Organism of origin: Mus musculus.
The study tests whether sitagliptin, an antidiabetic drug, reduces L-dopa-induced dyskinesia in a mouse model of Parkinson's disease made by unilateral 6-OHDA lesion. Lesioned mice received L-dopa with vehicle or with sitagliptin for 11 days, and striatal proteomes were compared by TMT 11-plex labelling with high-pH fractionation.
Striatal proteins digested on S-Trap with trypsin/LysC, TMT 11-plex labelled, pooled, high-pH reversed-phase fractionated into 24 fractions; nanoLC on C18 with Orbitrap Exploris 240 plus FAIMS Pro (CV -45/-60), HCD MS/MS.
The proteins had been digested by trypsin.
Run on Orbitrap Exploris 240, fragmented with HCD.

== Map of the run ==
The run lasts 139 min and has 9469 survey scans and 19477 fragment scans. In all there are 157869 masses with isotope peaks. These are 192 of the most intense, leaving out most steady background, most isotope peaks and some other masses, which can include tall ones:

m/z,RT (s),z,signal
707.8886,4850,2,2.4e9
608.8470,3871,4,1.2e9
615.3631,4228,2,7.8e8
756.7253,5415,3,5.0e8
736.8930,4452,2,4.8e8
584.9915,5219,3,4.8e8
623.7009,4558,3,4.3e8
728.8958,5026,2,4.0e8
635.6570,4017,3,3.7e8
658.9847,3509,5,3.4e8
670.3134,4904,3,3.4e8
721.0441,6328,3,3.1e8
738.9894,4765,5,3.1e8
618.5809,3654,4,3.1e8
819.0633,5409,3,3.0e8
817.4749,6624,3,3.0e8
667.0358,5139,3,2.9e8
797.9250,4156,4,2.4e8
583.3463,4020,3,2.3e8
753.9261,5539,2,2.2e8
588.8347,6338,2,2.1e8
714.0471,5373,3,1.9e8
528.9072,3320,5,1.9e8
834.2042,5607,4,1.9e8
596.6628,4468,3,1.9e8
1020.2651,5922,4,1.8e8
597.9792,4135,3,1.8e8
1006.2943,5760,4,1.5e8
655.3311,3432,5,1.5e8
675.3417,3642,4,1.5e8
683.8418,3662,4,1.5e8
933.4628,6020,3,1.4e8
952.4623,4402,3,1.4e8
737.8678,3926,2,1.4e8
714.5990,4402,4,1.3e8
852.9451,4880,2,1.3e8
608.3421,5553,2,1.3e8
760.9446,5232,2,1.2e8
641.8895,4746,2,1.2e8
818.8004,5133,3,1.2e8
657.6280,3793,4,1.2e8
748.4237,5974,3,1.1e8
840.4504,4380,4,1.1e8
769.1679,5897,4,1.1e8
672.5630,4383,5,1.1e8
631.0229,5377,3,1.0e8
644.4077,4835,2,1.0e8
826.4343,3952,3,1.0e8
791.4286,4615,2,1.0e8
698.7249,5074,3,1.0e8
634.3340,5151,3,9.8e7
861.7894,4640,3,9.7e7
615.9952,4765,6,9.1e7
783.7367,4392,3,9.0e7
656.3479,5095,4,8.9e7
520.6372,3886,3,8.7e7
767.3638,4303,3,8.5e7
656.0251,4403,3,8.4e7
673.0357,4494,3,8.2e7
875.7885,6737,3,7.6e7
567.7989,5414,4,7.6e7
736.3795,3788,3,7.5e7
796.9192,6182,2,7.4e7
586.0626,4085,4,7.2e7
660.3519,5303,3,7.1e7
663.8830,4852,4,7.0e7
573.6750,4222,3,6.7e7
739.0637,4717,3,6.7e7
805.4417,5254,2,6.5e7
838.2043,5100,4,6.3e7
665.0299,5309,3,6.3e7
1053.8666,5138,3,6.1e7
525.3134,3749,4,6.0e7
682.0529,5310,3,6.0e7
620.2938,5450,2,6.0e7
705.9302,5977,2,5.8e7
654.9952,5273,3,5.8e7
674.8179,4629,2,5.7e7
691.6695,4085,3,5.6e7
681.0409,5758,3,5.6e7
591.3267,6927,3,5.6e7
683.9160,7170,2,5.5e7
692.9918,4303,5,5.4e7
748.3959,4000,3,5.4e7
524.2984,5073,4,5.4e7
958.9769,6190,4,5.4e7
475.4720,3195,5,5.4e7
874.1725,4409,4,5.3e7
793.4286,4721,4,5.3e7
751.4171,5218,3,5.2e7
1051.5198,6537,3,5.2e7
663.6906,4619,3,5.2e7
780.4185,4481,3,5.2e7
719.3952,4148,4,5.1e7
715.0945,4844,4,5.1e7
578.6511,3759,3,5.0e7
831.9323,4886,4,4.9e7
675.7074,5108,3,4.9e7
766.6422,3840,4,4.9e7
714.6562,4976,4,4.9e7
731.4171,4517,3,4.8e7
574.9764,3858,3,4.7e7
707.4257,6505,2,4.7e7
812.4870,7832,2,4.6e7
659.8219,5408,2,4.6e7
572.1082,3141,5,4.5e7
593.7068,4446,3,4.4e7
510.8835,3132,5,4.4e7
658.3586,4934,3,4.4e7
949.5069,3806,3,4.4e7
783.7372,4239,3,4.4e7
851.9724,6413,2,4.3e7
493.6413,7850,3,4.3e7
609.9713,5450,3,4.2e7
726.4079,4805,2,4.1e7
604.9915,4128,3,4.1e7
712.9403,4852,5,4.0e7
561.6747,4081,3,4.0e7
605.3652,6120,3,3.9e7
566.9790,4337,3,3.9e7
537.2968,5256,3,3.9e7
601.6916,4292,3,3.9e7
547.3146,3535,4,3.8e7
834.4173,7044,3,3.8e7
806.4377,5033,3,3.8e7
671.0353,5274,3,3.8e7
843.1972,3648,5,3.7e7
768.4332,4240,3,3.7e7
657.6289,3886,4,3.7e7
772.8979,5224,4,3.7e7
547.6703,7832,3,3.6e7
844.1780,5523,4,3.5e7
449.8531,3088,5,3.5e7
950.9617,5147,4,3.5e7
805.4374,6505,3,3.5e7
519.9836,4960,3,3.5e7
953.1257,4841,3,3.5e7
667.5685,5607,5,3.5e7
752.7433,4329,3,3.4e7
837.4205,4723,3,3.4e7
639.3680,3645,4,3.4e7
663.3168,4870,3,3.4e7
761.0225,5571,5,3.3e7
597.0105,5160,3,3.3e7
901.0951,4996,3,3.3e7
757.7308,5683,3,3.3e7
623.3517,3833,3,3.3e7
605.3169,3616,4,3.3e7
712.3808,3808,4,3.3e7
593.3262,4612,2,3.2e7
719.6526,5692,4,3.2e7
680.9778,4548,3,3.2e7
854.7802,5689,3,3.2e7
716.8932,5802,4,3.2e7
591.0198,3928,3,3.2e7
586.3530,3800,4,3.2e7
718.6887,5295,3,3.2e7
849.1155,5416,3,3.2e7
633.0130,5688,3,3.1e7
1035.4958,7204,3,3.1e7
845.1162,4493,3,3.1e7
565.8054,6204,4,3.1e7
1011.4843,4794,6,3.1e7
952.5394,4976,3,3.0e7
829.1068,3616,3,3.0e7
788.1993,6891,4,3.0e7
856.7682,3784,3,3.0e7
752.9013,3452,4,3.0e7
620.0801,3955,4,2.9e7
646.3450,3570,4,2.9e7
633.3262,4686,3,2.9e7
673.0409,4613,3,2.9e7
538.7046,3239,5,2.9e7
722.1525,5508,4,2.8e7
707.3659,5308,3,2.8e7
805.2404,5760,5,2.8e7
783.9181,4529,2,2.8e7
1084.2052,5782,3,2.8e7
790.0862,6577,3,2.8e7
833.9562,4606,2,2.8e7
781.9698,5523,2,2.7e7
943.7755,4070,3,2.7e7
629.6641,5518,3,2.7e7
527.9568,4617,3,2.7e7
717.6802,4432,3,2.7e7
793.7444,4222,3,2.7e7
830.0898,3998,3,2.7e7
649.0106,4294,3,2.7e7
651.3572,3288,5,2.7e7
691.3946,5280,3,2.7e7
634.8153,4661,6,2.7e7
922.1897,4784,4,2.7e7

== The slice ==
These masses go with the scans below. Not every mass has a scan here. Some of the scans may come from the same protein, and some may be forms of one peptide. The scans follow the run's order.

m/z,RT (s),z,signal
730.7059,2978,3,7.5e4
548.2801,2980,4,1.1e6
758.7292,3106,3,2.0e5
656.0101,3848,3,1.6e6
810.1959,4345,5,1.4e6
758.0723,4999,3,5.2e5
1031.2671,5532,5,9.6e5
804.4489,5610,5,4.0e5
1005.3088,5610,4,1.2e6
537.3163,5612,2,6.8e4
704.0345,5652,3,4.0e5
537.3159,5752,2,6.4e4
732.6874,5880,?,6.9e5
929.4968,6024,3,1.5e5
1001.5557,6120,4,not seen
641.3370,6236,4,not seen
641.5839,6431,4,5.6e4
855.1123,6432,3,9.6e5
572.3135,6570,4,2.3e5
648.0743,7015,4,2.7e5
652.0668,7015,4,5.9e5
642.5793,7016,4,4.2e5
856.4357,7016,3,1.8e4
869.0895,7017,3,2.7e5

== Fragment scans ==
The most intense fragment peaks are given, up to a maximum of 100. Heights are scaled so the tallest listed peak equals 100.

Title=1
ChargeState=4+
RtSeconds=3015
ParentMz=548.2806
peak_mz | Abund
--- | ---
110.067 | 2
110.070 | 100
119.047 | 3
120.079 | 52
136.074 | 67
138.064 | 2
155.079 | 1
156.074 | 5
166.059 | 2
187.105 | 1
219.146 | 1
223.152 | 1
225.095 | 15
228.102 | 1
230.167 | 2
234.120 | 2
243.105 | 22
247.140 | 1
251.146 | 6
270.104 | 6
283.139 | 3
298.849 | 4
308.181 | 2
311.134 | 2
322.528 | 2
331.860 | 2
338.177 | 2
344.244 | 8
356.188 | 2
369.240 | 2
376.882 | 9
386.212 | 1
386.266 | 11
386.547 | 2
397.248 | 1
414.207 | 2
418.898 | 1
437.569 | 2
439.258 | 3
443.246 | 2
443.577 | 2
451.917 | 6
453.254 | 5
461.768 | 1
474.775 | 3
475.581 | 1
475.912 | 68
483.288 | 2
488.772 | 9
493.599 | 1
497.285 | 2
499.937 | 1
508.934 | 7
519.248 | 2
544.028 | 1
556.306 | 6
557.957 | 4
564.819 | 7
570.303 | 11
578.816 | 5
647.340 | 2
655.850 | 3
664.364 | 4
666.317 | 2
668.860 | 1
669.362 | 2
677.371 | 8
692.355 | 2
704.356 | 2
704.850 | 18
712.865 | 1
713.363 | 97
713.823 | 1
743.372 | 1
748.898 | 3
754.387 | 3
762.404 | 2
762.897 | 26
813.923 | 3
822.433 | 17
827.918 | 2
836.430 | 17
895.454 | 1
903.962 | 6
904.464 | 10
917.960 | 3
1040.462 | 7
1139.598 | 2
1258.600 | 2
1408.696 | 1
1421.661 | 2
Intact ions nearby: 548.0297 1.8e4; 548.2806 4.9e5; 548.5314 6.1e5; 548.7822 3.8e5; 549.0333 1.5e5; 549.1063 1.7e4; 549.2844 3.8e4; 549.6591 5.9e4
Peptide: [TMT6plex]-RPPGREAYPGDVFYLHS
Certainty: firm, 99%
Protein: ATP synthase F(1) complex subunit alpha, mitochondrial (Atp5f1a, Q03265)
Assignments: 243.11: y2+ | 356.19: y3+ | 519.25: y4+ | 666.32: y5+ | 386.27: b1+ | 397.25: b5++ | 461.77: b6++ | 308.18: b6+++ | 497.29: b7++ | 331.86: b7+++ | 578.82: b8++ | 386.21: b8+++ | 655.85: b10++ | 437.57: b10+++ | 713.36: b11++ | 475.91: b11+++ | 762.90: b12++ | 508.93: b12+++ | 836.43: b13++ | 557.96: b13+++ | 917.96: b14++ | 225.10: y2-H2O+ | 338.18: y3-H2O+ | 453.25: b6-NH3++ | 488.77: b7-NH3++ | 1139.60: b8-NH3+ | 570.30: b8-NH3++ | 647.34: b10-NH3++ | 1408.70: b11-NH3+ | 704.36: b11-H2O++ | 704.85: b11-NH3++ | 754.39: b12-NH3++ | 827.92: b13-NH3++ | 544.03: parent-NH3++++ | 155.08: internal PG | 219.15: internal VF-CO | 223.15: internal LH-CO | 247.14: internal VF | 251.15: internal LH | 270.10: internal PGD | 283.14: internal FY-CO | 311.13: internal FY | 414.21: internal YLH | 110.07: imm H | 120.08: imm F | 136.07: imm Y | 230.17: intact tag | 386.55: b8+++ M+1

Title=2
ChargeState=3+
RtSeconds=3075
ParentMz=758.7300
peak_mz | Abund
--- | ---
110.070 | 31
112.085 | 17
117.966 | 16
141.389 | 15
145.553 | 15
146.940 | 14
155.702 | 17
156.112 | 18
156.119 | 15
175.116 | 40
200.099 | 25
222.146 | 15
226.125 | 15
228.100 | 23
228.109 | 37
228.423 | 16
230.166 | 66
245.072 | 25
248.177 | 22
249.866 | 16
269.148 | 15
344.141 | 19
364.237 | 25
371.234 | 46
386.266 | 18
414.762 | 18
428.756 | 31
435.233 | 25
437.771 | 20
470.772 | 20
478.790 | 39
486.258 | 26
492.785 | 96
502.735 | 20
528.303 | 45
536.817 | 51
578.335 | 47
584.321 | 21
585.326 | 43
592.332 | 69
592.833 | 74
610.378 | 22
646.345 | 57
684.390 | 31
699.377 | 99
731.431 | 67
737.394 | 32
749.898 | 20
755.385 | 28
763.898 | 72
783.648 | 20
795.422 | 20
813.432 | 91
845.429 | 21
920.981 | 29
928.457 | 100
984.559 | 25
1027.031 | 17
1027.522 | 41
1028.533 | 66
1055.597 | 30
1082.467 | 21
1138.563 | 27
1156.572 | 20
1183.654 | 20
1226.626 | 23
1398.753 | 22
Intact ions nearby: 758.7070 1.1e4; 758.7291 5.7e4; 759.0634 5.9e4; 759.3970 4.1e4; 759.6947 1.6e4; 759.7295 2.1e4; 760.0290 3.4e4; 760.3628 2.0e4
Peptide: [TMT6plex]-RLQQTQAQVDEVVDIM[Oxidation]R
Certainty: firm, 99%
Protein: Vesicle-associated membrane protein 2 (Vamp2, P63044)
Assignments: 175.12: y1+ | 435.23: y3+ | 386.27: b1+ | 428.76: b5++ | 984.56: b6+ | 492.79: b6++ | 1055.60: b7+ | 528.30: b7++ | 1183.65: b8+ | 592.33: b8++ | 699.38: b10++ | 763.90: b11++ | 813.43: b12++ | 371.23: y3-CH4SO+ | 486.26: y4-CH4SO+ | 585.33: y5-CH4SO+ | 684.39: y6-CH4SO+ | 928.46: y8-CH4SO+ | 1027.52: y9-CH4SO+ | 1226.63: y11-CH4SO+ | 610.38: b3-NH3+ | 755.39: b11-NH3++ | 737.39: parent-CH4SO+++ | 344.14: internal VDE | 112.09: imm R-NH3 | 230.17: intact tag | 592.83: b8++ M+1

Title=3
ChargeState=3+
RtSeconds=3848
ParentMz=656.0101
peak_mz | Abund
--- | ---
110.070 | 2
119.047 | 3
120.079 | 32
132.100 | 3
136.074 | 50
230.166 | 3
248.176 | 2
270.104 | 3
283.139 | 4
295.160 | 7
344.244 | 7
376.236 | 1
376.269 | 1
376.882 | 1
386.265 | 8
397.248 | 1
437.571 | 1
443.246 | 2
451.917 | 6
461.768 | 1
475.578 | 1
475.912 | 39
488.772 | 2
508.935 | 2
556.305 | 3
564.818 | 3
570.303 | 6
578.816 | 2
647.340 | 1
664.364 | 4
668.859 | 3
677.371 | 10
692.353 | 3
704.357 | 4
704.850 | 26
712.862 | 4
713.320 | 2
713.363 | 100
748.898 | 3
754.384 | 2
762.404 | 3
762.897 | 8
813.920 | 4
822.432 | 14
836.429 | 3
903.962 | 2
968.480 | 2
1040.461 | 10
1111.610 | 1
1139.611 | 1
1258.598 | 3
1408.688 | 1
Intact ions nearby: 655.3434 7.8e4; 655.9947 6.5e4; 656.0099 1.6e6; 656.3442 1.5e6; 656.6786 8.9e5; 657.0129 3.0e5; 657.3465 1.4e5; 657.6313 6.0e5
Against scan 1, this peptide measures about 224.08 Da lighter. Shared peaks include that scan's b1+, b5++, b6++, b8++, b11++, b12++ and b13++. Shifted by that mass: scan 1's y3+ to 132.10 (y1+ here), y4+ to 295.16 (y2+ here).
Peptide: [TMT6plex]-RPPGREAYPGDVFYL
Certainty: firm, 99%
Protein: ATP synthase F(1) complex subunit alpha, mitochondrial (Atp5f1a, Q03265)
Assignments: 132.10: y1+ | 295.16: y2+ | 386.27: b1+ | 397.25: b5++ | 461.77: b6++ | 578.82: b8++ | 713.36: b11++ | 762.90: b12++ | 836.43: b13++ | 488.77: b7-NH3++ | 570.30: b8-NH3++ | 647.34: b10-NH3++ | 1408.69: b11-NH3+ | 704.36: b11-H2O++ | 704.85: b11-NH3++ | 754.38: b12-NH3++ | 270.10: internal PGD | 120.08: imm F | 136.07: imm Y | 230.17: intact tag

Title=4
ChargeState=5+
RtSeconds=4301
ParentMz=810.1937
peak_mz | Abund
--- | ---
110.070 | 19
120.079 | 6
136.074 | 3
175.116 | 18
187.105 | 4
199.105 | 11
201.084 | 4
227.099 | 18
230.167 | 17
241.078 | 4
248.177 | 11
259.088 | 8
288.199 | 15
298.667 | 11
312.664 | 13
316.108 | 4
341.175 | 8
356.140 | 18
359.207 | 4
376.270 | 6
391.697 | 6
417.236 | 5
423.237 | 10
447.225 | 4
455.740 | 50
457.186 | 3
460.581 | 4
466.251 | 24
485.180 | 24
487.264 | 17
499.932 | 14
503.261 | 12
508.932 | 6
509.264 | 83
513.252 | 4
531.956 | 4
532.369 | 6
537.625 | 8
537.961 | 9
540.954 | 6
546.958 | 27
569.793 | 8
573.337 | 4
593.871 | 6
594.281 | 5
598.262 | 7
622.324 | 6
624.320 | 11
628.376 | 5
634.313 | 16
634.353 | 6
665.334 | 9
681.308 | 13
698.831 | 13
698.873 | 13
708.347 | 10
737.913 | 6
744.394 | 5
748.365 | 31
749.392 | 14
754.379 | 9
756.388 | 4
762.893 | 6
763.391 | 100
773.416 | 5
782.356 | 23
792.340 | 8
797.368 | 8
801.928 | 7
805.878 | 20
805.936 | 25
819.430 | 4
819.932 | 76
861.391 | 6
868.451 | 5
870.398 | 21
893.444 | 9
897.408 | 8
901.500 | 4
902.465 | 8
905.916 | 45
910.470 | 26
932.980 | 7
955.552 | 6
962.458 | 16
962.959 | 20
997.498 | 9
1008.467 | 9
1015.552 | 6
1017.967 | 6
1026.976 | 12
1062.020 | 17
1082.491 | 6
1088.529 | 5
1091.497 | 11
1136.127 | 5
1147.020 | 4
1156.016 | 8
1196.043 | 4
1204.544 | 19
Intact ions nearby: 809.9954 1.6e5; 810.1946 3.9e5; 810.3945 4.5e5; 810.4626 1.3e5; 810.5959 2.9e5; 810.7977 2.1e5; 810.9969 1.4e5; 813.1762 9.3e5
Peptide: [TMT6plex]-EAGHGTQK[TMT6plex]EEIPEEELAEDVEEIDHAERELR as its M+1 isotope
Certainty: firm, 99%
Protein: Plasma membrane calcium-transporting ATPase 1 (Atp2b1, G5E829)
Assignments: 175.12: y1+ | 288.20: y2+ | 417.24: y3+ | 573.34: y4+ | 773.42: y6+ | 910.47: y7+ | 455.74: y7++ | 513.25: y8++ | 569.79: y9++ | 634.31: y10++ | 698.83: y11++ | 748.37: y12++ | 805.88: y13++ | 870.40: y14++ | 905.92: y15++ | 962.46: y16++ | 1026.98: y17++ | 1091.50: y18++ | 1156.02: y19++ | 1204.54: y20++ | 359.21: b1+ | 487.26: b3+ | 624.32: b4+ | 312.66: b4++ | 341.18: b5++ | 391.70: b6++ | 634.35: b8++ | 423.24: b8+++ | 698.87: b9++ | 466.25: b9+++ | 763.39: b10++ | 509.26: b10+++ | 819.93: b11++ | 546.96: b11+++ | 868.45: b12++ | 932.98: b13++ | 622.32: b13+++ | 997.50: b14++ | 665.33: b14+++ | 1062.02: b15++ | 708.35: b15+++ | 756.39: y6-NH3+ | 893.44: y7-NH3+ | 447.23: y7-NH3++ | 1008.47: y8-NH3+ | 797.37: y13-NH3++ | 861.39: y14-H2O++ | 897.41: y15-NH3++ | 1017.97: y17-H2O++ | 1082.49: y18-H2O++ | 1147.02: y19-H2O++ | 199.11: internal PE-CO | 201.08: internal AE | 227.10: internal PE | 241.08: internal EE-H2O | 259.09: internal EE | 316.11: internal AED | 356.14: internal PEE | 485.18: internal PEEE | 598.26: internal PEEEL | 744.39: internal QK[TMT6plex]EE | 110.07: imm H | 230.17: intact tag | 962.96: y16++ M+1

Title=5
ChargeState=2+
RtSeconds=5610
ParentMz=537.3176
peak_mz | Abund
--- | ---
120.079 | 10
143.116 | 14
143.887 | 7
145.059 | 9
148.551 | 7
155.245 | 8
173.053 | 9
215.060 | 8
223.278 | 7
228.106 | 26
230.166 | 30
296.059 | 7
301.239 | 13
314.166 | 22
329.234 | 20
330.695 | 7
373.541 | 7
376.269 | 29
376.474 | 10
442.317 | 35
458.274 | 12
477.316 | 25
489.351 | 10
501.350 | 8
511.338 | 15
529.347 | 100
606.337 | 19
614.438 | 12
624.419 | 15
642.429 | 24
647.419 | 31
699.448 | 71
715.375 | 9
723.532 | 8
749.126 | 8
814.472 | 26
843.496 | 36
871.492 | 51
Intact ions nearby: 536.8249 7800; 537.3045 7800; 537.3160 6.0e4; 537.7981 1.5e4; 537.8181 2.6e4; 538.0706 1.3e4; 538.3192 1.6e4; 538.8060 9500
Peptide: [TMT6plex]-VLSIGDGIA
Certainty: firm, 99%
Protein: ATP synthase F(1) complex subunit alpha, mitochondrial (Atp5f1a, Q03265)
Assignments: 329.23: b1+ | 442.32: b2+ | 529.35: b3+ | 642.43: b4+ | 699.45: b5+ | 814.47: b6+ | 871.49: b7+ | 511.34: b3-H2O+ | 624.42: b4-H2O+ | 301.24: a1+ | 501.35: a3+ | 614.44: a4+ | 843.50: a7+ | 145.06: internal GD-CO | 173.05: internal GD | 230.17: intact tag

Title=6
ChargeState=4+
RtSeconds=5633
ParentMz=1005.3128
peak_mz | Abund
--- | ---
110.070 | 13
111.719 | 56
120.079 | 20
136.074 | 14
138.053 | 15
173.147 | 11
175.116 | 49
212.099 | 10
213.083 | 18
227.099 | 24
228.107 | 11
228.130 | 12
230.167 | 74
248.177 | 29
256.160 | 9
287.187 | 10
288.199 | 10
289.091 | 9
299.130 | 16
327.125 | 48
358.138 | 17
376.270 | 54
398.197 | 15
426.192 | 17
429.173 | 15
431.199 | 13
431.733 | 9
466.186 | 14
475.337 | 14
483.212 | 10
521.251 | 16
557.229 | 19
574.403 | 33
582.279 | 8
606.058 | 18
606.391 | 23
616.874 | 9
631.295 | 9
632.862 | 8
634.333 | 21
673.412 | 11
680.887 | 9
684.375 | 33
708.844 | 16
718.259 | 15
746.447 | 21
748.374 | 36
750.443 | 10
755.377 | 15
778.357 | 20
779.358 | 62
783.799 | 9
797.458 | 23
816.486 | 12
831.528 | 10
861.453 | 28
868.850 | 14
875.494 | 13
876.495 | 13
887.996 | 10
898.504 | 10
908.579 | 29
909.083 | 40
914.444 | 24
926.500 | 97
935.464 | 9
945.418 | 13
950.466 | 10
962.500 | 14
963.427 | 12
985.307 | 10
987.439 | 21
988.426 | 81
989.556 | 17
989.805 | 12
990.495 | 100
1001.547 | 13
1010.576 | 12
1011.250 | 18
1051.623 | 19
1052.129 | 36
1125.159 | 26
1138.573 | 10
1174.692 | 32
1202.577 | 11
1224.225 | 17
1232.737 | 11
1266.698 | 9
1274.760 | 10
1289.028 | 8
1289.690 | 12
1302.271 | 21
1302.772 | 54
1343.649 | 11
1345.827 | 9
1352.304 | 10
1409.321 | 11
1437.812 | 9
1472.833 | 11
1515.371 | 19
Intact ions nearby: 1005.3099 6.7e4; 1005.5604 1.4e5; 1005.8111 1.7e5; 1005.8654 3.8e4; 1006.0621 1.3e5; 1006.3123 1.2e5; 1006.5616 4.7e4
Peptide: [TMT6plex]-GM[Oxidation]SLNLEPDNVGVVVFGNDK[TMT6plex]LIK[TMT6plex]EGDVVK[TMT6plex]
Certainty: firm, 99%
Protein: ATP synthase F(1) complex subunit alpha, mitochondrial (Atp5f1a, Q03265)
Assignments: 376.27: y1+ | 475.34: y2+ | 574.40: y3+ | 746.45: y5+ | 875.49: y6+ | 1232.74: y7+ | 616.87: y7++ | 1345.83: y8+ | 673.41: y8++ | 908.58: y10++ | 606.06: y10+++ | 1051.62: y13++ | 1125.16: y14++ | 750.44: y14+++ | 1174.69: y15++ | 1224.23: y16++ | 816.49: y16+++ | 1302.27: y18++ | 287.19: b1+ | 521.25: b3+ | 634.33: b4+ | 748.37: b5+ | 861.45: b6+ | 990.50: b7+ | 1202.58: b9+ | 684.38: b5-CH4SO+ | 797.46: b6-CH4SO+ | 926.50: b7-CH4SO+ | 1138.57: b9-CH4SO+ | 962.50: a7+ | 256.16: internal VGV | 327.13: internal PDN | 426.19: internal PDNV | 483.21: internal PDNVG | 582.28: internal PDNVGV | 120.08: imm F | 230.17: intact tag | 606.39: y10+++ M+1 | 876.50: y6+ M+1 | 909.08: y10++ M+1 | 1052.13: y13++ M+1 | 1302.77: y18++ M+1

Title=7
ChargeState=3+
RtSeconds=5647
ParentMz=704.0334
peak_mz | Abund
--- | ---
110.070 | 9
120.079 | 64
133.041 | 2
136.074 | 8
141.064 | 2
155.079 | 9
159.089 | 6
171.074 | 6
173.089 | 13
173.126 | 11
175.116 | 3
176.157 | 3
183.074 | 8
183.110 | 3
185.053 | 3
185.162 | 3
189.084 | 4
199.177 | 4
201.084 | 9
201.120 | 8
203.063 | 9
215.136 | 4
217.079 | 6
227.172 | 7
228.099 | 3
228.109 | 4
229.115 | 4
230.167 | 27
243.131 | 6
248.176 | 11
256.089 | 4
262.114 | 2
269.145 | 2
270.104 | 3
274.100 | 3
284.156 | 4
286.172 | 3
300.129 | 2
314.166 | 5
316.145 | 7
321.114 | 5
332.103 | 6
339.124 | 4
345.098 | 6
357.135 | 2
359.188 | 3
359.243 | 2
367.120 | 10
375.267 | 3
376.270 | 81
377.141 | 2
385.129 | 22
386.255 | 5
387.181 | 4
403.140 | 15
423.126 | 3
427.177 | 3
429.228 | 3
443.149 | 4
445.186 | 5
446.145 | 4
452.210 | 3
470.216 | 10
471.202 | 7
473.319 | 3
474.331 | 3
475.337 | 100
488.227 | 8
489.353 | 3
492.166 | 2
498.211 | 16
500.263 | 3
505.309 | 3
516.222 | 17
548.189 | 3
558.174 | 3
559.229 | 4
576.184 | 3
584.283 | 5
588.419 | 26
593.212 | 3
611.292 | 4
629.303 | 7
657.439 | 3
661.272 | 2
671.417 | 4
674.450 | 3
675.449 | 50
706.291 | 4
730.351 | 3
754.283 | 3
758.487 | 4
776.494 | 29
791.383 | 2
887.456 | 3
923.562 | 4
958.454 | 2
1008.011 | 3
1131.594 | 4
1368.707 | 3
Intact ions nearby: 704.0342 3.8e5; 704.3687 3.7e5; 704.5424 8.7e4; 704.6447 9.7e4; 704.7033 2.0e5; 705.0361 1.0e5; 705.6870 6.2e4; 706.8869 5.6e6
Peptide: EASDIILTDDNFTSIVK[TMT6plex]
Certainty: firm, 99%
Protein: Plasma membrane calcium-transporting ATPase 1 (Atp2b1, G5E829) (or a close relative)
Assignments: 376.27: y1+ | 475.34: y2+ | 588.42: y3+ | 675.45: y4+ | 776.49: y5+ | 923.56: y6+ | 1368.71: y10+ | 201.08: b2+ | 403.14: b4+ | 516.22: b5+ | 629.30: b6+ | 958.45: b9+ | 359.24: y1-NH3+ | 657.44: y4-H2O+ | 758.49: y5-H2O+ | 183.07: b2-H2O+ | 270.10: b3-H2O+ | 385.13: b4-H2O+ | 498.21: b5-H2O+ | 611.29: b6-H2O+ | 173.09: a2+ | 488.23: a5+ | 171.07: internal TS-H2O | 173.13: internal SI-CO | 183.11: internal SI-H2O | 185.05: internal SD-H2O | 189.08: internal TS | 199.18: internal II-CO | 201.12: internal SI | 203.06: internal SD | 215.14: internal LT | 217.08: internal TD | 227.17: internal II | 229.12: internal DI | 256.09: internal ASD-H2O | 262.11: internal NF | 274.10: internal ASD | 316.15: internal SDI | 332.10: internal TDD | 345.10: internal DDN | 377.14: internal DNF | 387.18: internal ASDI | 429.23: internal SDII | 445.19: internal LTDD | 446.15: internal TDDN | 492.17: internal DDNF | 120.08: imm F | 230.17: intact tag

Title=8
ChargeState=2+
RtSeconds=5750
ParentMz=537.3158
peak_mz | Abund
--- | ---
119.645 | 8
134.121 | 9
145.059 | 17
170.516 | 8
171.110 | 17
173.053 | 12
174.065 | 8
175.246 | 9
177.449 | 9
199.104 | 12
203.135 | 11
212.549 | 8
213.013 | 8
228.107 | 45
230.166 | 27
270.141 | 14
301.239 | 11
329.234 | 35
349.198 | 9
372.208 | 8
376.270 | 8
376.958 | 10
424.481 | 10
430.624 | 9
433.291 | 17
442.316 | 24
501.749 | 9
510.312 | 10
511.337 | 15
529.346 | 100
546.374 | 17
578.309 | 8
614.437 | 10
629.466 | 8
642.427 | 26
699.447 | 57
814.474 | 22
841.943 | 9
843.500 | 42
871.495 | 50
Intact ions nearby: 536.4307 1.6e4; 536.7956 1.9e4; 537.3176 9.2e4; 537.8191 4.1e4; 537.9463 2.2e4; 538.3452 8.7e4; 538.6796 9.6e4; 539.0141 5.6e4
The same precursor as scan 5, but 2 min later. Shared peaks include that scan's b1+, b2+, b3+, b4+, b5+, b6+ and b7+.
Peptide: [TMT6plex]-VLSIGDGIA
Certainty: firm, 99%
Protein: ATP synthase F(1) complex subunit alpha, mitochondrial (Atp5f1a, Q03265)
Assignments: 203.14: y2+ | 329.23: b1+ | 442.32: b2+ | 529.35: b3+ | 642.43: b4+ | 699.45: b5+ | 814.47: b6+ | 871.50: b7+ | 511.34: b3-H2O+ | 301.24: a1+ | 614.44: a4+ | 843.50: a7+ | 145.06: internal GD-CO | 171.11: internal IG | 173.05: internal GD | 230.17: intact tag

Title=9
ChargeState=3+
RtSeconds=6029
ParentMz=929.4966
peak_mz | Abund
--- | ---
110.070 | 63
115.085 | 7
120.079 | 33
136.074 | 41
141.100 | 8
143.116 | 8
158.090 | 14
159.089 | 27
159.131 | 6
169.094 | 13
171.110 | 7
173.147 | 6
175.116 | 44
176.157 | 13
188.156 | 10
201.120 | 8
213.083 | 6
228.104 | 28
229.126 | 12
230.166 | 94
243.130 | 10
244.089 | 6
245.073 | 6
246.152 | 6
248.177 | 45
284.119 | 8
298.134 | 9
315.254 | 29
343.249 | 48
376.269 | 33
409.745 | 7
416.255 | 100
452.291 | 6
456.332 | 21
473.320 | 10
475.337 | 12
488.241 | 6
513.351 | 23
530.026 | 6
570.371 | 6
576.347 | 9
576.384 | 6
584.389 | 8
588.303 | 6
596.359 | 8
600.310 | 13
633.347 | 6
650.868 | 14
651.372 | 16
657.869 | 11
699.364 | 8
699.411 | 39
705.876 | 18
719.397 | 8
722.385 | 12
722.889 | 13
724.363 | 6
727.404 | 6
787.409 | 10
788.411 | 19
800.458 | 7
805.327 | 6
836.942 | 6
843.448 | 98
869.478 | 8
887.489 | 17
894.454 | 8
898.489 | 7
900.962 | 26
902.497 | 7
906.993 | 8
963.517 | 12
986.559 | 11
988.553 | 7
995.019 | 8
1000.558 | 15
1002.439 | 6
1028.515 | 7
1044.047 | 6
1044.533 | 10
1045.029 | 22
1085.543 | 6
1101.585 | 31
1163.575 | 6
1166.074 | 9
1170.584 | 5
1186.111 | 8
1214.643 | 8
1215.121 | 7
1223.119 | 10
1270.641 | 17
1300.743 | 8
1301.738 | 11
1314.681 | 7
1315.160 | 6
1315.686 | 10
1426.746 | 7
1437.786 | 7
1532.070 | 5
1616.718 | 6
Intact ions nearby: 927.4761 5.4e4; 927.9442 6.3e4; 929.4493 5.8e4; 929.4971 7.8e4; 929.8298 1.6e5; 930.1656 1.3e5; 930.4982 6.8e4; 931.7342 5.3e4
Peptide: [TMT6plex]-ILGADTSVDLEETGRVLSIGDGIAR
Certainty: firm, 99%
Protein: ATP synthase F(1) complex subunit alpha, mitochondrial (Atp5f1a, Q03265)
Assignments: 175.12: y1+ | 246.15: y2+ | 416.26: y4+ | 588.30: y6+ | 788.41: y8+ | 1000.56: y10+ | 657.87: y13++ | 722.39: y14++ | 843.45: y16++ | 900.96: y17++ | 1044.53: y20++ | 1166.07: y23++ | 343.25: b1+ | 456.33: b2+ | 513.35: b3+ | 584.39: b4+ | 699.41: b5+ | 800.46: b6+ | 887.49: b7+ | 986.56: b8+ | 1101.59: b9+ | 1186.11: b21++ | 158.09: y1-NH3+ | 229.13: y2-NH3+ | 1426.75: y14-NH3+ | 869.48: b7-H2O+ | 315.25: a1+ | 143.12: internal LG-CO | 171.11: internal LG | 201.12: internal LS | 243.13: internal LE | 244.09: internal GAD | 230.17: intact tag | 722.89: y14++ M+1 | 1045.03: y20++ M+1

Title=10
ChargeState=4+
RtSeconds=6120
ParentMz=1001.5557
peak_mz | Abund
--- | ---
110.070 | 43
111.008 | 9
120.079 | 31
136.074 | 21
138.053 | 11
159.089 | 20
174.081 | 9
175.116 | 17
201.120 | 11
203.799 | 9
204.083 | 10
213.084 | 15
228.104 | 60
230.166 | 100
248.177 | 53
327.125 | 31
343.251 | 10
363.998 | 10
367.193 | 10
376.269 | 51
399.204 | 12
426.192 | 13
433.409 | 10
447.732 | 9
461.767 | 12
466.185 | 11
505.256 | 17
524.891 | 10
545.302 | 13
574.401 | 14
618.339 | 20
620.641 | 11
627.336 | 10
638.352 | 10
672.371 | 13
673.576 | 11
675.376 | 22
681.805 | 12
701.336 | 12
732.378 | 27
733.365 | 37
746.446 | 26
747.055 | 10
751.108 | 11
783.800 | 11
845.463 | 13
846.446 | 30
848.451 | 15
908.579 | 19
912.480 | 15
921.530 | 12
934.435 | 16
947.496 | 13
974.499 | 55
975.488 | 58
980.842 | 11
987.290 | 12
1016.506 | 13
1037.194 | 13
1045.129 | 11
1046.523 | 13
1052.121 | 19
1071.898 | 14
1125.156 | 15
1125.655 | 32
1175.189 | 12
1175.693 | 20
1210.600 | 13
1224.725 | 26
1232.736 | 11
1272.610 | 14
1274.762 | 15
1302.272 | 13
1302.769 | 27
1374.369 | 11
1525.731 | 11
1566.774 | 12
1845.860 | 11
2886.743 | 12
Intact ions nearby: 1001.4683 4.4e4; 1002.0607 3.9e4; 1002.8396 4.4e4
Against scan 6, the neutral mass is about 15.03 Da lighter. The peaks in common include scan 6's y1+, y3+, y5+, y7+ and y10++.
Peptide: [TMT6plex]-GMSLNLEPDNVGVVVFGN[Deamidated]DK[TMT6plex]LIK[TMT6plex]EGDVVK[TMT6plex]
Certainty: fair, 80%
Close rivals: [TMT6plex]-GMSLN[Deamidated]LEPDNVGVVVFGNDK[TMT6plex]LIK[TMT6plex]EGDVVK[TMT6plex] - speculative, 5%; something unlisted - speculative, 15%
Too few site-determining ions to place the modification firmly.
Protein: ATP synthase F(1) complex subunit alpha, mitochondrial (Atp5f1a, Q03265)
Assignments for the first candidate: 376.27: y1+ | 574.40: y3+ | 746.45: y5+ | 1232.74: y7+ | 908.58: y10++ | 1052.12: y13++ | 1125.66: y14++ | 1175.19: y15++ | 783.80: y15+++ | 1224.73: y16++ | 1302.77: y18++ | 505.26: b3+ | 618.34: b4+ | 732.38: b5+ | 845.46: b6+ | 974.50: b7+ | 327.13: internal PDN | 426.19: internal PDNV | 120.08: imm F | 230.17: intact tag | 1175.69: y15++ M+1

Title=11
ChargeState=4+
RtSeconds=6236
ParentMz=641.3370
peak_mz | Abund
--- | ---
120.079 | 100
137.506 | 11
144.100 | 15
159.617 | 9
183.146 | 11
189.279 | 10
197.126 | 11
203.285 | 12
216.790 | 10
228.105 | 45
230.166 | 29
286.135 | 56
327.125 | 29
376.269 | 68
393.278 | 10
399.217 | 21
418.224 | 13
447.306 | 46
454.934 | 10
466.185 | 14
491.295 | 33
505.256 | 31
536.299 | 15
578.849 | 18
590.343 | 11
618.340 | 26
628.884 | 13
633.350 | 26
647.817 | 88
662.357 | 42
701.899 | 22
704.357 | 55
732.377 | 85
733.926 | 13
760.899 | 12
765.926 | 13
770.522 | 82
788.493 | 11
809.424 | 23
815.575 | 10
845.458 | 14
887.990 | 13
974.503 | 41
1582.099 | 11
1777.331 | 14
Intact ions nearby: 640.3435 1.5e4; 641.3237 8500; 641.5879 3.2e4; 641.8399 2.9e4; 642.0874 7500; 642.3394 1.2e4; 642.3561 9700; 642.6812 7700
Peptide: [TMT6plex]-GMSLNLEPDNVGVVVFGNDK[TMT6plex]
Certainty: firm, 99%
Protein: ATP synthase F(1) complex subunit alpha, mitochondrial (Atp5f1a, Q03265)
Assignments: 376.27: y1+ | 491.30: y2+ | 662.36: y4+ | 809.42: y5+ | 418.22: b2+ | 505.26: b3+ | 618.34: b4+ | 732.38: b5+ | 845.46: b6+ | 974.50: b7+ | 590.34: a4+ | 327.13: internal PDN | 120.08: imm F | 230.17: intact tag

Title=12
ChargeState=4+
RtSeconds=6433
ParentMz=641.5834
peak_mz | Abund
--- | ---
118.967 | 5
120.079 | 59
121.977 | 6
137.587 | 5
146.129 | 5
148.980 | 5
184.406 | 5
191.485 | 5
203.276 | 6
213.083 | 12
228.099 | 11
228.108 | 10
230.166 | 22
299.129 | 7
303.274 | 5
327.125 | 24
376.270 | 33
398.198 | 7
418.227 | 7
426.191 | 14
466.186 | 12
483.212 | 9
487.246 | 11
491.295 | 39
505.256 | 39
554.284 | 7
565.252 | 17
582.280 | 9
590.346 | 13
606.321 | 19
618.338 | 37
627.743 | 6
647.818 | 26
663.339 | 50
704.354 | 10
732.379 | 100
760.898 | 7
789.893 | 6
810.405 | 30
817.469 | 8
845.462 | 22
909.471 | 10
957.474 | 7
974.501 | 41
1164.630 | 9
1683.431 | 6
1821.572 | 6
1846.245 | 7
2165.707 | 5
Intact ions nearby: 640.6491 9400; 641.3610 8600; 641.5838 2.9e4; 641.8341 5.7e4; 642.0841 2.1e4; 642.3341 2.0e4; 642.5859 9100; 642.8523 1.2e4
Compared with scan 11, the neutral mass is about 0.99 Da heavier. Recurring here: that scan's b2+, b3+, b4+, b5+, b6+, b7+, y1+ and y2+. Shifted by that mass: that scan's y4+ to 663.34, y5+ to 810.41.
Peptide: [TMT6plex]-GMSLNLEPDNVGVVVFGN[Deamidated]DK[TMT6plex]
Certainty: firm, 99%
Protein: ATP synthase F(1) complex subunit alpha, mitochondrial (Atp5f1a, Q03265)
Assignments: 376.27: y1+ | 491.30: y2+ | 606.32: y3+ | 663.34: y4+ | 810.41: y5+ | 909.47: y6+ | 1164.63: y9+ | 418.23: b2+ | 505.26: b3+ | 618.34: b4+ | 732.38: b5+ | 845.46: b6+ | 974.50: b7+ | 487.25: b3-H2O+ | 957.47: b7-NH3+ | 590.35: a4+ | 817.47: a6+ | 213.08: internal PD | 327.13: internal PDN | 426.19: internal PDNV | 483.21: internal PDNVG | 582.28: internal PDNVGV | 120.08: imm F | 230.17: intact tag

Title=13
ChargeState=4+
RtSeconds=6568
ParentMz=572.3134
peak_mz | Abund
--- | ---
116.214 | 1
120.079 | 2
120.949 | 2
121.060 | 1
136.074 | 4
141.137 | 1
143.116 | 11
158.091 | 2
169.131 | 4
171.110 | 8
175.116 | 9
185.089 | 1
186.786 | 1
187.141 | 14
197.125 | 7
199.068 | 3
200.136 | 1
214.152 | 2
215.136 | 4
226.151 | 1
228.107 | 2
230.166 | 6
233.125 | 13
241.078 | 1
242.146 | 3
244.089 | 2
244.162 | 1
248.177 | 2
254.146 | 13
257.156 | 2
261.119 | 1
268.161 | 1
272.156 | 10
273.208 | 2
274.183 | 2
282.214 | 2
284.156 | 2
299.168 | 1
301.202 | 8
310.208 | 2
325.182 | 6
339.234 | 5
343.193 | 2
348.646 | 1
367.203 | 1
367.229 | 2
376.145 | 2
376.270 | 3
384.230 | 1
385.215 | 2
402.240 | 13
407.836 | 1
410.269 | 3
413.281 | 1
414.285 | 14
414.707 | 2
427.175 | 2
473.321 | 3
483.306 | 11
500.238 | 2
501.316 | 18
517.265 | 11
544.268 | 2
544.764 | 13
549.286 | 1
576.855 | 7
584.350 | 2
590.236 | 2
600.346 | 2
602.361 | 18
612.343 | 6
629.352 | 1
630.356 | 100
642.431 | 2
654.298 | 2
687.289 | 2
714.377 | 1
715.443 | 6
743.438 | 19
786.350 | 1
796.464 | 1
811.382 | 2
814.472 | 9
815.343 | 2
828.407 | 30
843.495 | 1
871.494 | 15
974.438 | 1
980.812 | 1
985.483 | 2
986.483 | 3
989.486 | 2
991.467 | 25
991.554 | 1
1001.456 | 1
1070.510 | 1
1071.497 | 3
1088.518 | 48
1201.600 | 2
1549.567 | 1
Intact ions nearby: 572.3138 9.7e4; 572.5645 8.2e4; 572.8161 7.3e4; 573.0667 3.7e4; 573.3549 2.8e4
Peptide: [TMT6plex]-AISEQLFHSQIHHLQIR
Certainty: good, 85%
Close rivals: something unlisted - speculative, 15%
Protein: UDP-N-acetylglucosamine transferase subunit ALG13 (Alg13, Q9D8C3)
Assignments: 175.12: y1+ | 301.20: b1+ | 414.29: b2+ | 501.32: b3+ | 630.36: b4+ | 871.49: b6+ | 158.09: y1-NH3+ | 483.31: b3-H2O+ | 612.34: b4-H2O+ | 273.21: a1+ | 473.32: a3+ | 602.36: a4+ | 843.50: a6+ | 120.08: imm F | 230.17: intact tag

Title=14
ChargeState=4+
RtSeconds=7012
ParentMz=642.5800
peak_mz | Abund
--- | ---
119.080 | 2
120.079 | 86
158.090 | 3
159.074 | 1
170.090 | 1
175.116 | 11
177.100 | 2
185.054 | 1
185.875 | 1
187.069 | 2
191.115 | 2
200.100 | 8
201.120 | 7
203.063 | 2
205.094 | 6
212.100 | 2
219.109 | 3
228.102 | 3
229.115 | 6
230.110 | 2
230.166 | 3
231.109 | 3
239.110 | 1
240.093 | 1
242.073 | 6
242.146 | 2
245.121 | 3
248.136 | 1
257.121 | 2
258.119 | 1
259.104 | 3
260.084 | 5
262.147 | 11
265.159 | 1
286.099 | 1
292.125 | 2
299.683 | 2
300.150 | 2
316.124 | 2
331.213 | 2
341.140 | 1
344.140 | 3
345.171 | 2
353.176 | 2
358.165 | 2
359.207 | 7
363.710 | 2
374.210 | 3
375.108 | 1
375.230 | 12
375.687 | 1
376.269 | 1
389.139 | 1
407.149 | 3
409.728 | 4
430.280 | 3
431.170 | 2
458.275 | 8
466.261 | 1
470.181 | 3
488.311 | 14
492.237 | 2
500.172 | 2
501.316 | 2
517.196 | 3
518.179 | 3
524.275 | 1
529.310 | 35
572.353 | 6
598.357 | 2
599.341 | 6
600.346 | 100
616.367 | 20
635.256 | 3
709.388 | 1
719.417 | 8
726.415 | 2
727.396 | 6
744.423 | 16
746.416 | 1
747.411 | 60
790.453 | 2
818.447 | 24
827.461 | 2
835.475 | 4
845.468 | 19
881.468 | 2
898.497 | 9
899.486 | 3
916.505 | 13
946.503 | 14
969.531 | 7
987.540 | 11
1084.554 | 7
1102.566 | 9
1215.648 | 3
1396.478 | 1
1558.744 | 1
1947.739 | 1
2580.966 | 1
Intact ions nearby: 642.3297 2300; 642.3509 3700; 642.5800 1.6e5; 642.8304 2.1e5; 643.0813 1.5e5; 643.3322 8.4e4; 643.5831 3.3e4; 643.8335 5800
Peptide: [TMT6plex]-EVAAFAQFGSDLDAATQQLLSR
Certainty: firm, 99%
Protein: ATP synthase F(1) complex subunit alpha, mitochondrial (Atp5f1a, Q03265)
Assignments: 175.12: y1+ | 262.15: y2+ | 375.23: y3+ | 488.31: y4+ | 616.37: y5+ | 744.42: y6+ | 845.47: y7+ | 916.51: y8+ | 987.54: y9+ | 1102.57: y10+ | 1215.65: y11+ | 359.21: b1+ | 458.28: b2+ | 529.31: b3+ | 600.35: b4+ | 747.41: b5+ | 818.45: b6+ | 946.50: b7+ | 158.09: y1-NH3+ | 245.12: y2-NH3+ | 598.36: y5-H2O+ | 599.34: y5-NH3+ | 299.68: y5-H2O++ | 726.42: y6-H2O+ | 727.40: y6-NH3+ | 363.71: y6-H2O++ | 827.46: y7-H2O+ | 898.50: y8-H2O+ | 899.49: y8-NH3+ | 969.53: y9-H2O+ | 1084.55: y10-H2O+ | 331.21: a1+ | 430.28: a2+ | 501.32: a3+ | 572.35: a4+ | 719.42: a5+ | 790.45: a6+ | 159.07: internal DA-CO | 177.10: internal FG-CO | 185.05: internal SD-H2O | 187.07: internal DA | 191.12: internal AF-CO | 200.10: internal AQ | 201.12: internal LS | 203.06: internal SD | 205.09: internal FG | 212.10: internal TQ-H2O | 219.11: internal AF | 229.12: internal DL | 230.11: internal TQ | 242.07: internal GSD-H2O | 242.15: internal QL | 257.12: internal QQ | 260.08: internal GSD | 292.13: internal FGS | 300.15: internal LDA | 344.14: internal DLD | 358.17: internal TQQ | 407.15: internal FGSD | 431.17: internal SDLD | 120.08: imm F | 230.17: intact tag

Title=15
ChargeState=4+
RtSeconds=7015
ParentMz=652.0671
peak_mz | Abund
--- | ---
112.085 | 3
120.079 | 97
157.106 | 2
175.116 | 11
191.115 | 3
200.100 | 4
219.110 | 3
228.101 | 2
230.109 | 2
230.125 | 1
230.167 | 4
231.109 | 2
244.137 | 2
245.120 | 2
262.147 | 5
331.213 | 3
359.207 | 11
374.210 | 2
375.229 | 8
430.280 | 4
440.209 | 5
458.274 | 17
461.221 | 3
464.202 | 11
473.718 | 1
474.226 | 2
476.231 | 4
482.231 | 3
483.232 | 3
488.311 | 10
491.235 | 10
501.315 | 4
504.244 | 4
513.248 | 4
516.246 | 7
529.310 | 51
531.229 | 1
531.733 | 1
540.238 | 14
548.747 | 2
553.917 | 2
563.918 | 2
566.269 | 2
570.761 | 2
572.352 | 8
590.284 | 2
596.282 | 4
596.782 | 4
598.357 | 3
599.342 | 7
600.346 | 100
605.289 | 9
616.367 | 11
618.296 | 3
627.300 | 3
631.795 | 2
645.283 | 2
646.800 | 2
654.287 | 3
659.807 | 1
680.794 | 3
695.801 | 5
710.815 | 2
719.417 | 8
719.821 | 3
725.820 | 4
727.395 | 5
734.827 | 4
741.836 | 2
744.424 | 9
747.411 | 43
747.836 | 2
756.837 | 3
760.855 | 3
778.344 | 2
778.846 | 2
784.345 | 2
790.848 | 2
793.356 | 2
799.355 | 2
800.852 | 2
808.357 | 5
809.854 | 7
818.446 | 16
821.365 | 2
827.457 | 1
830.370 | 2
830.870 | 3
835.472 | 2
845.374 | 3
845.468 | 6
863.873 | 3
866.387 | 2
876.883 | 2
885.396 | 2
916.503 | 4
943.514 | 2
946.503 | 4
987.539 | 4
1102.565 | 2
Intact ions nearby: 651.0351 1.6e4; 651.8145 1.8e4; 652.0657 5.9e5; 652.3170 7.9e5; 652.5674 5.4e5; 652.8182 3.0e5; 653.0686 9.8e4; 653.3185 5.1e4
Compared with scan 14, the neutral mass is about 37.95 Da heavier. Recurring here: that scan's y3+, y4+, y5+, y6+, y7+, y8+, y9+ and y10+.
Peptide: [TMT6plex]-EVAAFAQFGSDLDAATQQLLSR + a calcium ion in place of two protons (+37.947 Da) (site open)
Certainty: good, 90%
Protein: ATP synthase F(1) complex subunit alpha, mitochondrial (Atp5f1a, Q03265)
Assignments: 175.12: y1+ | 262.15: y2+ | 375.23: y3+ | 488.31: y4+ | 616.37: y5+ | 744.42: y6+ | 845.47: y7+ | 916.50: y8+ | 987.54: y9+ | 1102.57: y10+ | 756.84: y14++ | 830.37: y15++ | 359.21: b1+ | 458.27: b2+ | 529.31: b3+ | 600.35: b4+ | 747.41: b5+ | 818.45: b6+ | 946.50: b7+ | 157.11: y1-H2O+ | 244.14: y2-H2O+ | 245.12: y2-NH3+ | 598.36: y5-H2O+ | 599.34: y5-NH3+ | 727.40: y6-NH3+ | 827.46: y7-H2O+ | 719.82: y13-NH3++ | 747.84: y14-H2O++ | 821.37: y15-H2O++ | 885.40: y16-H2O++ | 331.21: a1+ | 430.28: a2+ | 501.32: a3+ | 572.35: a4+ | 719.42: a5+ | 191.12: internal AF-CO | 200.10: internal AQ | 219.11: internal AF | 230.11: internal TQ | 112.09: imm R-NH3 | 120.08: imm F | 230.17: intact tag | 830.87: y15++ M+1

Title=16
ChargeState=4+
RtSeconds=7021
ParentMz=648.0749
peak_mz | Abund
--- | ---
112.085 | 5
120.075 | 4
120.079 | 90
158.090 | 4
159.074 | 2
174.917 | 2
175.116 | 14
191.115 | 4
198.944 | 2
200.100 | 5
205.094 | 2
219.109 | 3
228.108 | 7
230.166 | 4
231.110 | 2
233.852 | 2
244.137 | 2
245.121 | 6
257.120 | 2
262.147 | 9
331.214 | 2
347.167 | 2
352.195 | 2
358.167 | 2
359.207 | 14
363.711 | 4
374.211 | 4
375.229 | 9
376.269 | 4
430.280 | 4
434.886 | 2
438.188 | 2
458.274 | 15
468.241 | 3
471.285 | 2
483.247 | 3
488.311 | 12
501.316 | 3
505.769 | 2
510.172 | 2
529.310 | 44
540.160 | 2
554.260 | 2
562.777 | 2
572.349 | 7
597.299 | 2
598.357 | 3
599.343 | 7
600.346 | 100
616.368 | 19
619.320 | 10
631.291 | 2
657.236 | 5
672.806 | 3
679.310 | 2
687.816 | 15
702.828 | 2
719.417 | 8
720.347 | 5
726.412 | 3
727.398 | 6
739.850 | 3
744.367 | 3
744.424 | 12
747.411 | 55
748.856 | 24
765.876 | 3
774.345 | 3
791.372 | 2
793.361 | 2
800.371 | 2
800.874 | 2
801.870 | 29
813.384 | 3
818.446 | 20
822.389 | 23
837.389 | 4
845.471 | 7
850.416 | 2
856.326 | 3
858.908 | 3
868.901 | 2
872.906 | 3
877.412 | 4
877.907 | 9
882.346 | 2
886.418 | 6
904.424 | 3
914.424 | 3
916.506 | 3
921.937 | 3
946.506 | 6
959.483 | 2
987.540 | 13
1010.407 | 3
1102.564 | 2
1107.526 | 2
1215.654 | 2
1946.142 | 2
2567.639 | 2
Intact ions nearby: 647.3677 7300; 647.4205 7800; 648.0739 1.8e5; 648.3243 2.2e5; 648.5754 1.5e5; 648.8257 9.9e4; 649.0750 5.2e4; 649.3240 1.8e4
Compared with scan 14, the neutral mass is about 21.98 Da heavier. Recurring here: that scan's y4+, y5+, y6+, y7+, y8+, y9+, y10+ and y11+.
Peptide: [TMT6plex]-EVAAFAQFGSDLDAATQQLLSR plus a sodium ion in place of a proton (+21.982 Da), site not determined
Certainty: good, 90%
Protein: ATP synthase F(1) complex subunit alpha, mitochondrial (Atp5f1a, Q03265)
Assignments: 175.12: y1+ | 262.15: y2+ | 375.23: y3+ | 488.31: y4+ | 616.37: y5+ | 744.42: y6+ | 845.47: y7+ | 916.51: y8+ | 987.54: y9+ | 1102.56: y10+ | 1215.65: y11+ | 720.35: y13++ | 748.86: y14++ | 822.39: y15++ | 886.42: y16++ | 921.94: y17++ | 359.21: b1+ | 458.27: b2+ | 529.31: b3+ | 600.35: b4+ | 747.41: b5+ | 818.45: b6+ | 946.51: b7+ | 158.09: y1-NH3+ | 244.14: y2-H2O+ | 245.12: y2-NH3+ | 471.29: y4-NH3+ | 598.36: y5-H2O+ | 599.34: y5-NH3+ | 726.41: y6-H2O+ | 727.40: y6-NH3+ | 363.71: y6-H2O++ | 739.85: y14-H2O++ | 813.38: y15-H2O++ | 877.41: y16-H2O++ | 877.91: y16-NH3++ | 1107.53: y21-NH3++ | 331.21: a1+ | 430.28: a2+ | 501.32: a3+ | 572.35: a4+ | 719.42: a5+ | 191.12: internal AF-CO | 200.10: internal AQ | 205.09: internal FG | 219.11: internal AF | 257.12: internal QQ | 347.17: internal FAQ | 358.17: internal TQQ | 112.09: imm R-NH3 | 120.08: imm F | 230.17: intact tag

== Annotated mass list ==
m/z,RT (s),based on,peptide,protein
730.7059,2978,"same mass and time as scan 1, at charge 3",[TMT6plex]-RPPGREAYPGDVFYLHS,Atp5f1a
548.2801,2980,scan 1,[TMT6plex]-RPPGREAYPGDVFYLHS,Atp5f1a
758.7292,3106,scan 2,[TMT6plex]-RLQQTQAQVDEVVDIM[Oxidation]R,Vamp2
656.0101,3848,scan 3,[TMT6plex]-RPPGREAYPGDVFYL,Atp5f1a
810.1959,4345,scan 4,[TMT6plex]-EAGHGTQK[TMT6plex]EEIPEEELAEDVEEIDHAERELR as its M+1 isotope,Atp2b1
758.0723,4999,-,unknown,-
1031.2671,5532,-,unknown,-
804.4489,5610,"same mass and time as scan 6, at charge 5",[TMT6plex]-GM[Oxidation]SLNLEPDNVGVVVFGNDK[TMT6plex]LIK[TMT6plex]EGDVVK[TMT6plex],Atp5f1a
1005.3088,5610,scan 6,[TMT6plex]-GM[Oxidation]SLNLEPDNVGVVVFGNDK[TMT6plex]LIK[TMT6plex]EGDVVK[TMT6plex],Atp5f1a
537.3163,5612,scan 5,[TMT6plex]-VLSIGDGIA,Atp5f1a
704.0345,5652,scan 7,EASDIILTDDNFTSIVK[TMT6plex],Atp2b1 (or a close relative)
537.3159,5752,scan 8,[TMT6plex]-VLSIGDGIA,Atp5f1a
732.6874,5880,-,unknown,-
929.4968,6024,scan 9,[TMT6plex]-ILGADTSVDLEETGRVLSIGDGIAR,Atp5f1a
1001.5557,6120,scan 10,[TMT6plex]-GMSLNLEPDNVGVVVFGN[Deamidated]DK[TMT6plex]LIK[TMT6plex]EGDVVK[TMT6plex] (site uncertain),Atp5f1a
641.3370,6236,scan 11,[TMT6plex]-GMSLNLEPDNVGVVVFGNDK[TMT6plex],Atp5f1a
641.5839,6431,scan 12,[TMT6plex]-GMSLNLEPDNVGVVVFGN[Deamidated]DK[TMT6plex],Atp5f1a
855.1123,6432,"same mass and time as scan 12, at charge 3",[TMT6plex]-GMSLNLEPDNVGVVVFGN[Deamidated]DK[TMT6plex],Atp5f1a
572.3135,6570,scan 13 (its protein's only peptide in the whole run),[TMT6plex]-AISEQLFHSQIHHLQIR,Alg13 (rests on one peptide)
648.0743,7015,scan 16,[TMT6plex]-EVAAFAQFGSDLDAATQQLLSR + a sodium ion in place of a proton (+21.982 Da) (site open),Atp5f1a
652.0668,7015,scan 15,"[TMT6plex]-EVAAFAQFGSDLDAATQQLLSR and a calcium ion in place of two protons (+37.947 Da), position not fixed by the fragments",Atp5f1a
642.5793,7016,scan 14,[TMT6plex]-EVAAFAQFGSDLDAATQQLLSR,Atp5f1a
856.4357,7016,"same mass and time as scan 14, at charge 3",[TMT6plex]-EVAAFAQFGSDLDAATQQLLSR,Atp5f1a
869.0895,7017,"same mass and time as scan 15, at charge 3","[TMT6plex]-EVAAFAQFGSDLDAATQQLLSR, carrying a calcium ion in place of two protons (+37.947 Da) at an undetermined site",Atp5f1a

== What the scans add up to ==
- Scans 1, 3, 5, 6, 8, 9, 10, 11, 12, 14, 15 and 16: 7 peptides of ATP synthase F(1) complex subunit alpha, mitochondrial (Atp5f1a, Q03265). These scans cover residues 59-83, 104-132, 330-346 and 442-463 of its 553 residues.
- Scans 4 and 7: 2 peptides of Plasma membrane calcium-transporting ATPase 1 (Atp2b1, G5E829). These scans cover residues 824-840 and 1071-1101 of its 1220 residues. 1 of the peptides could also come from a close relative.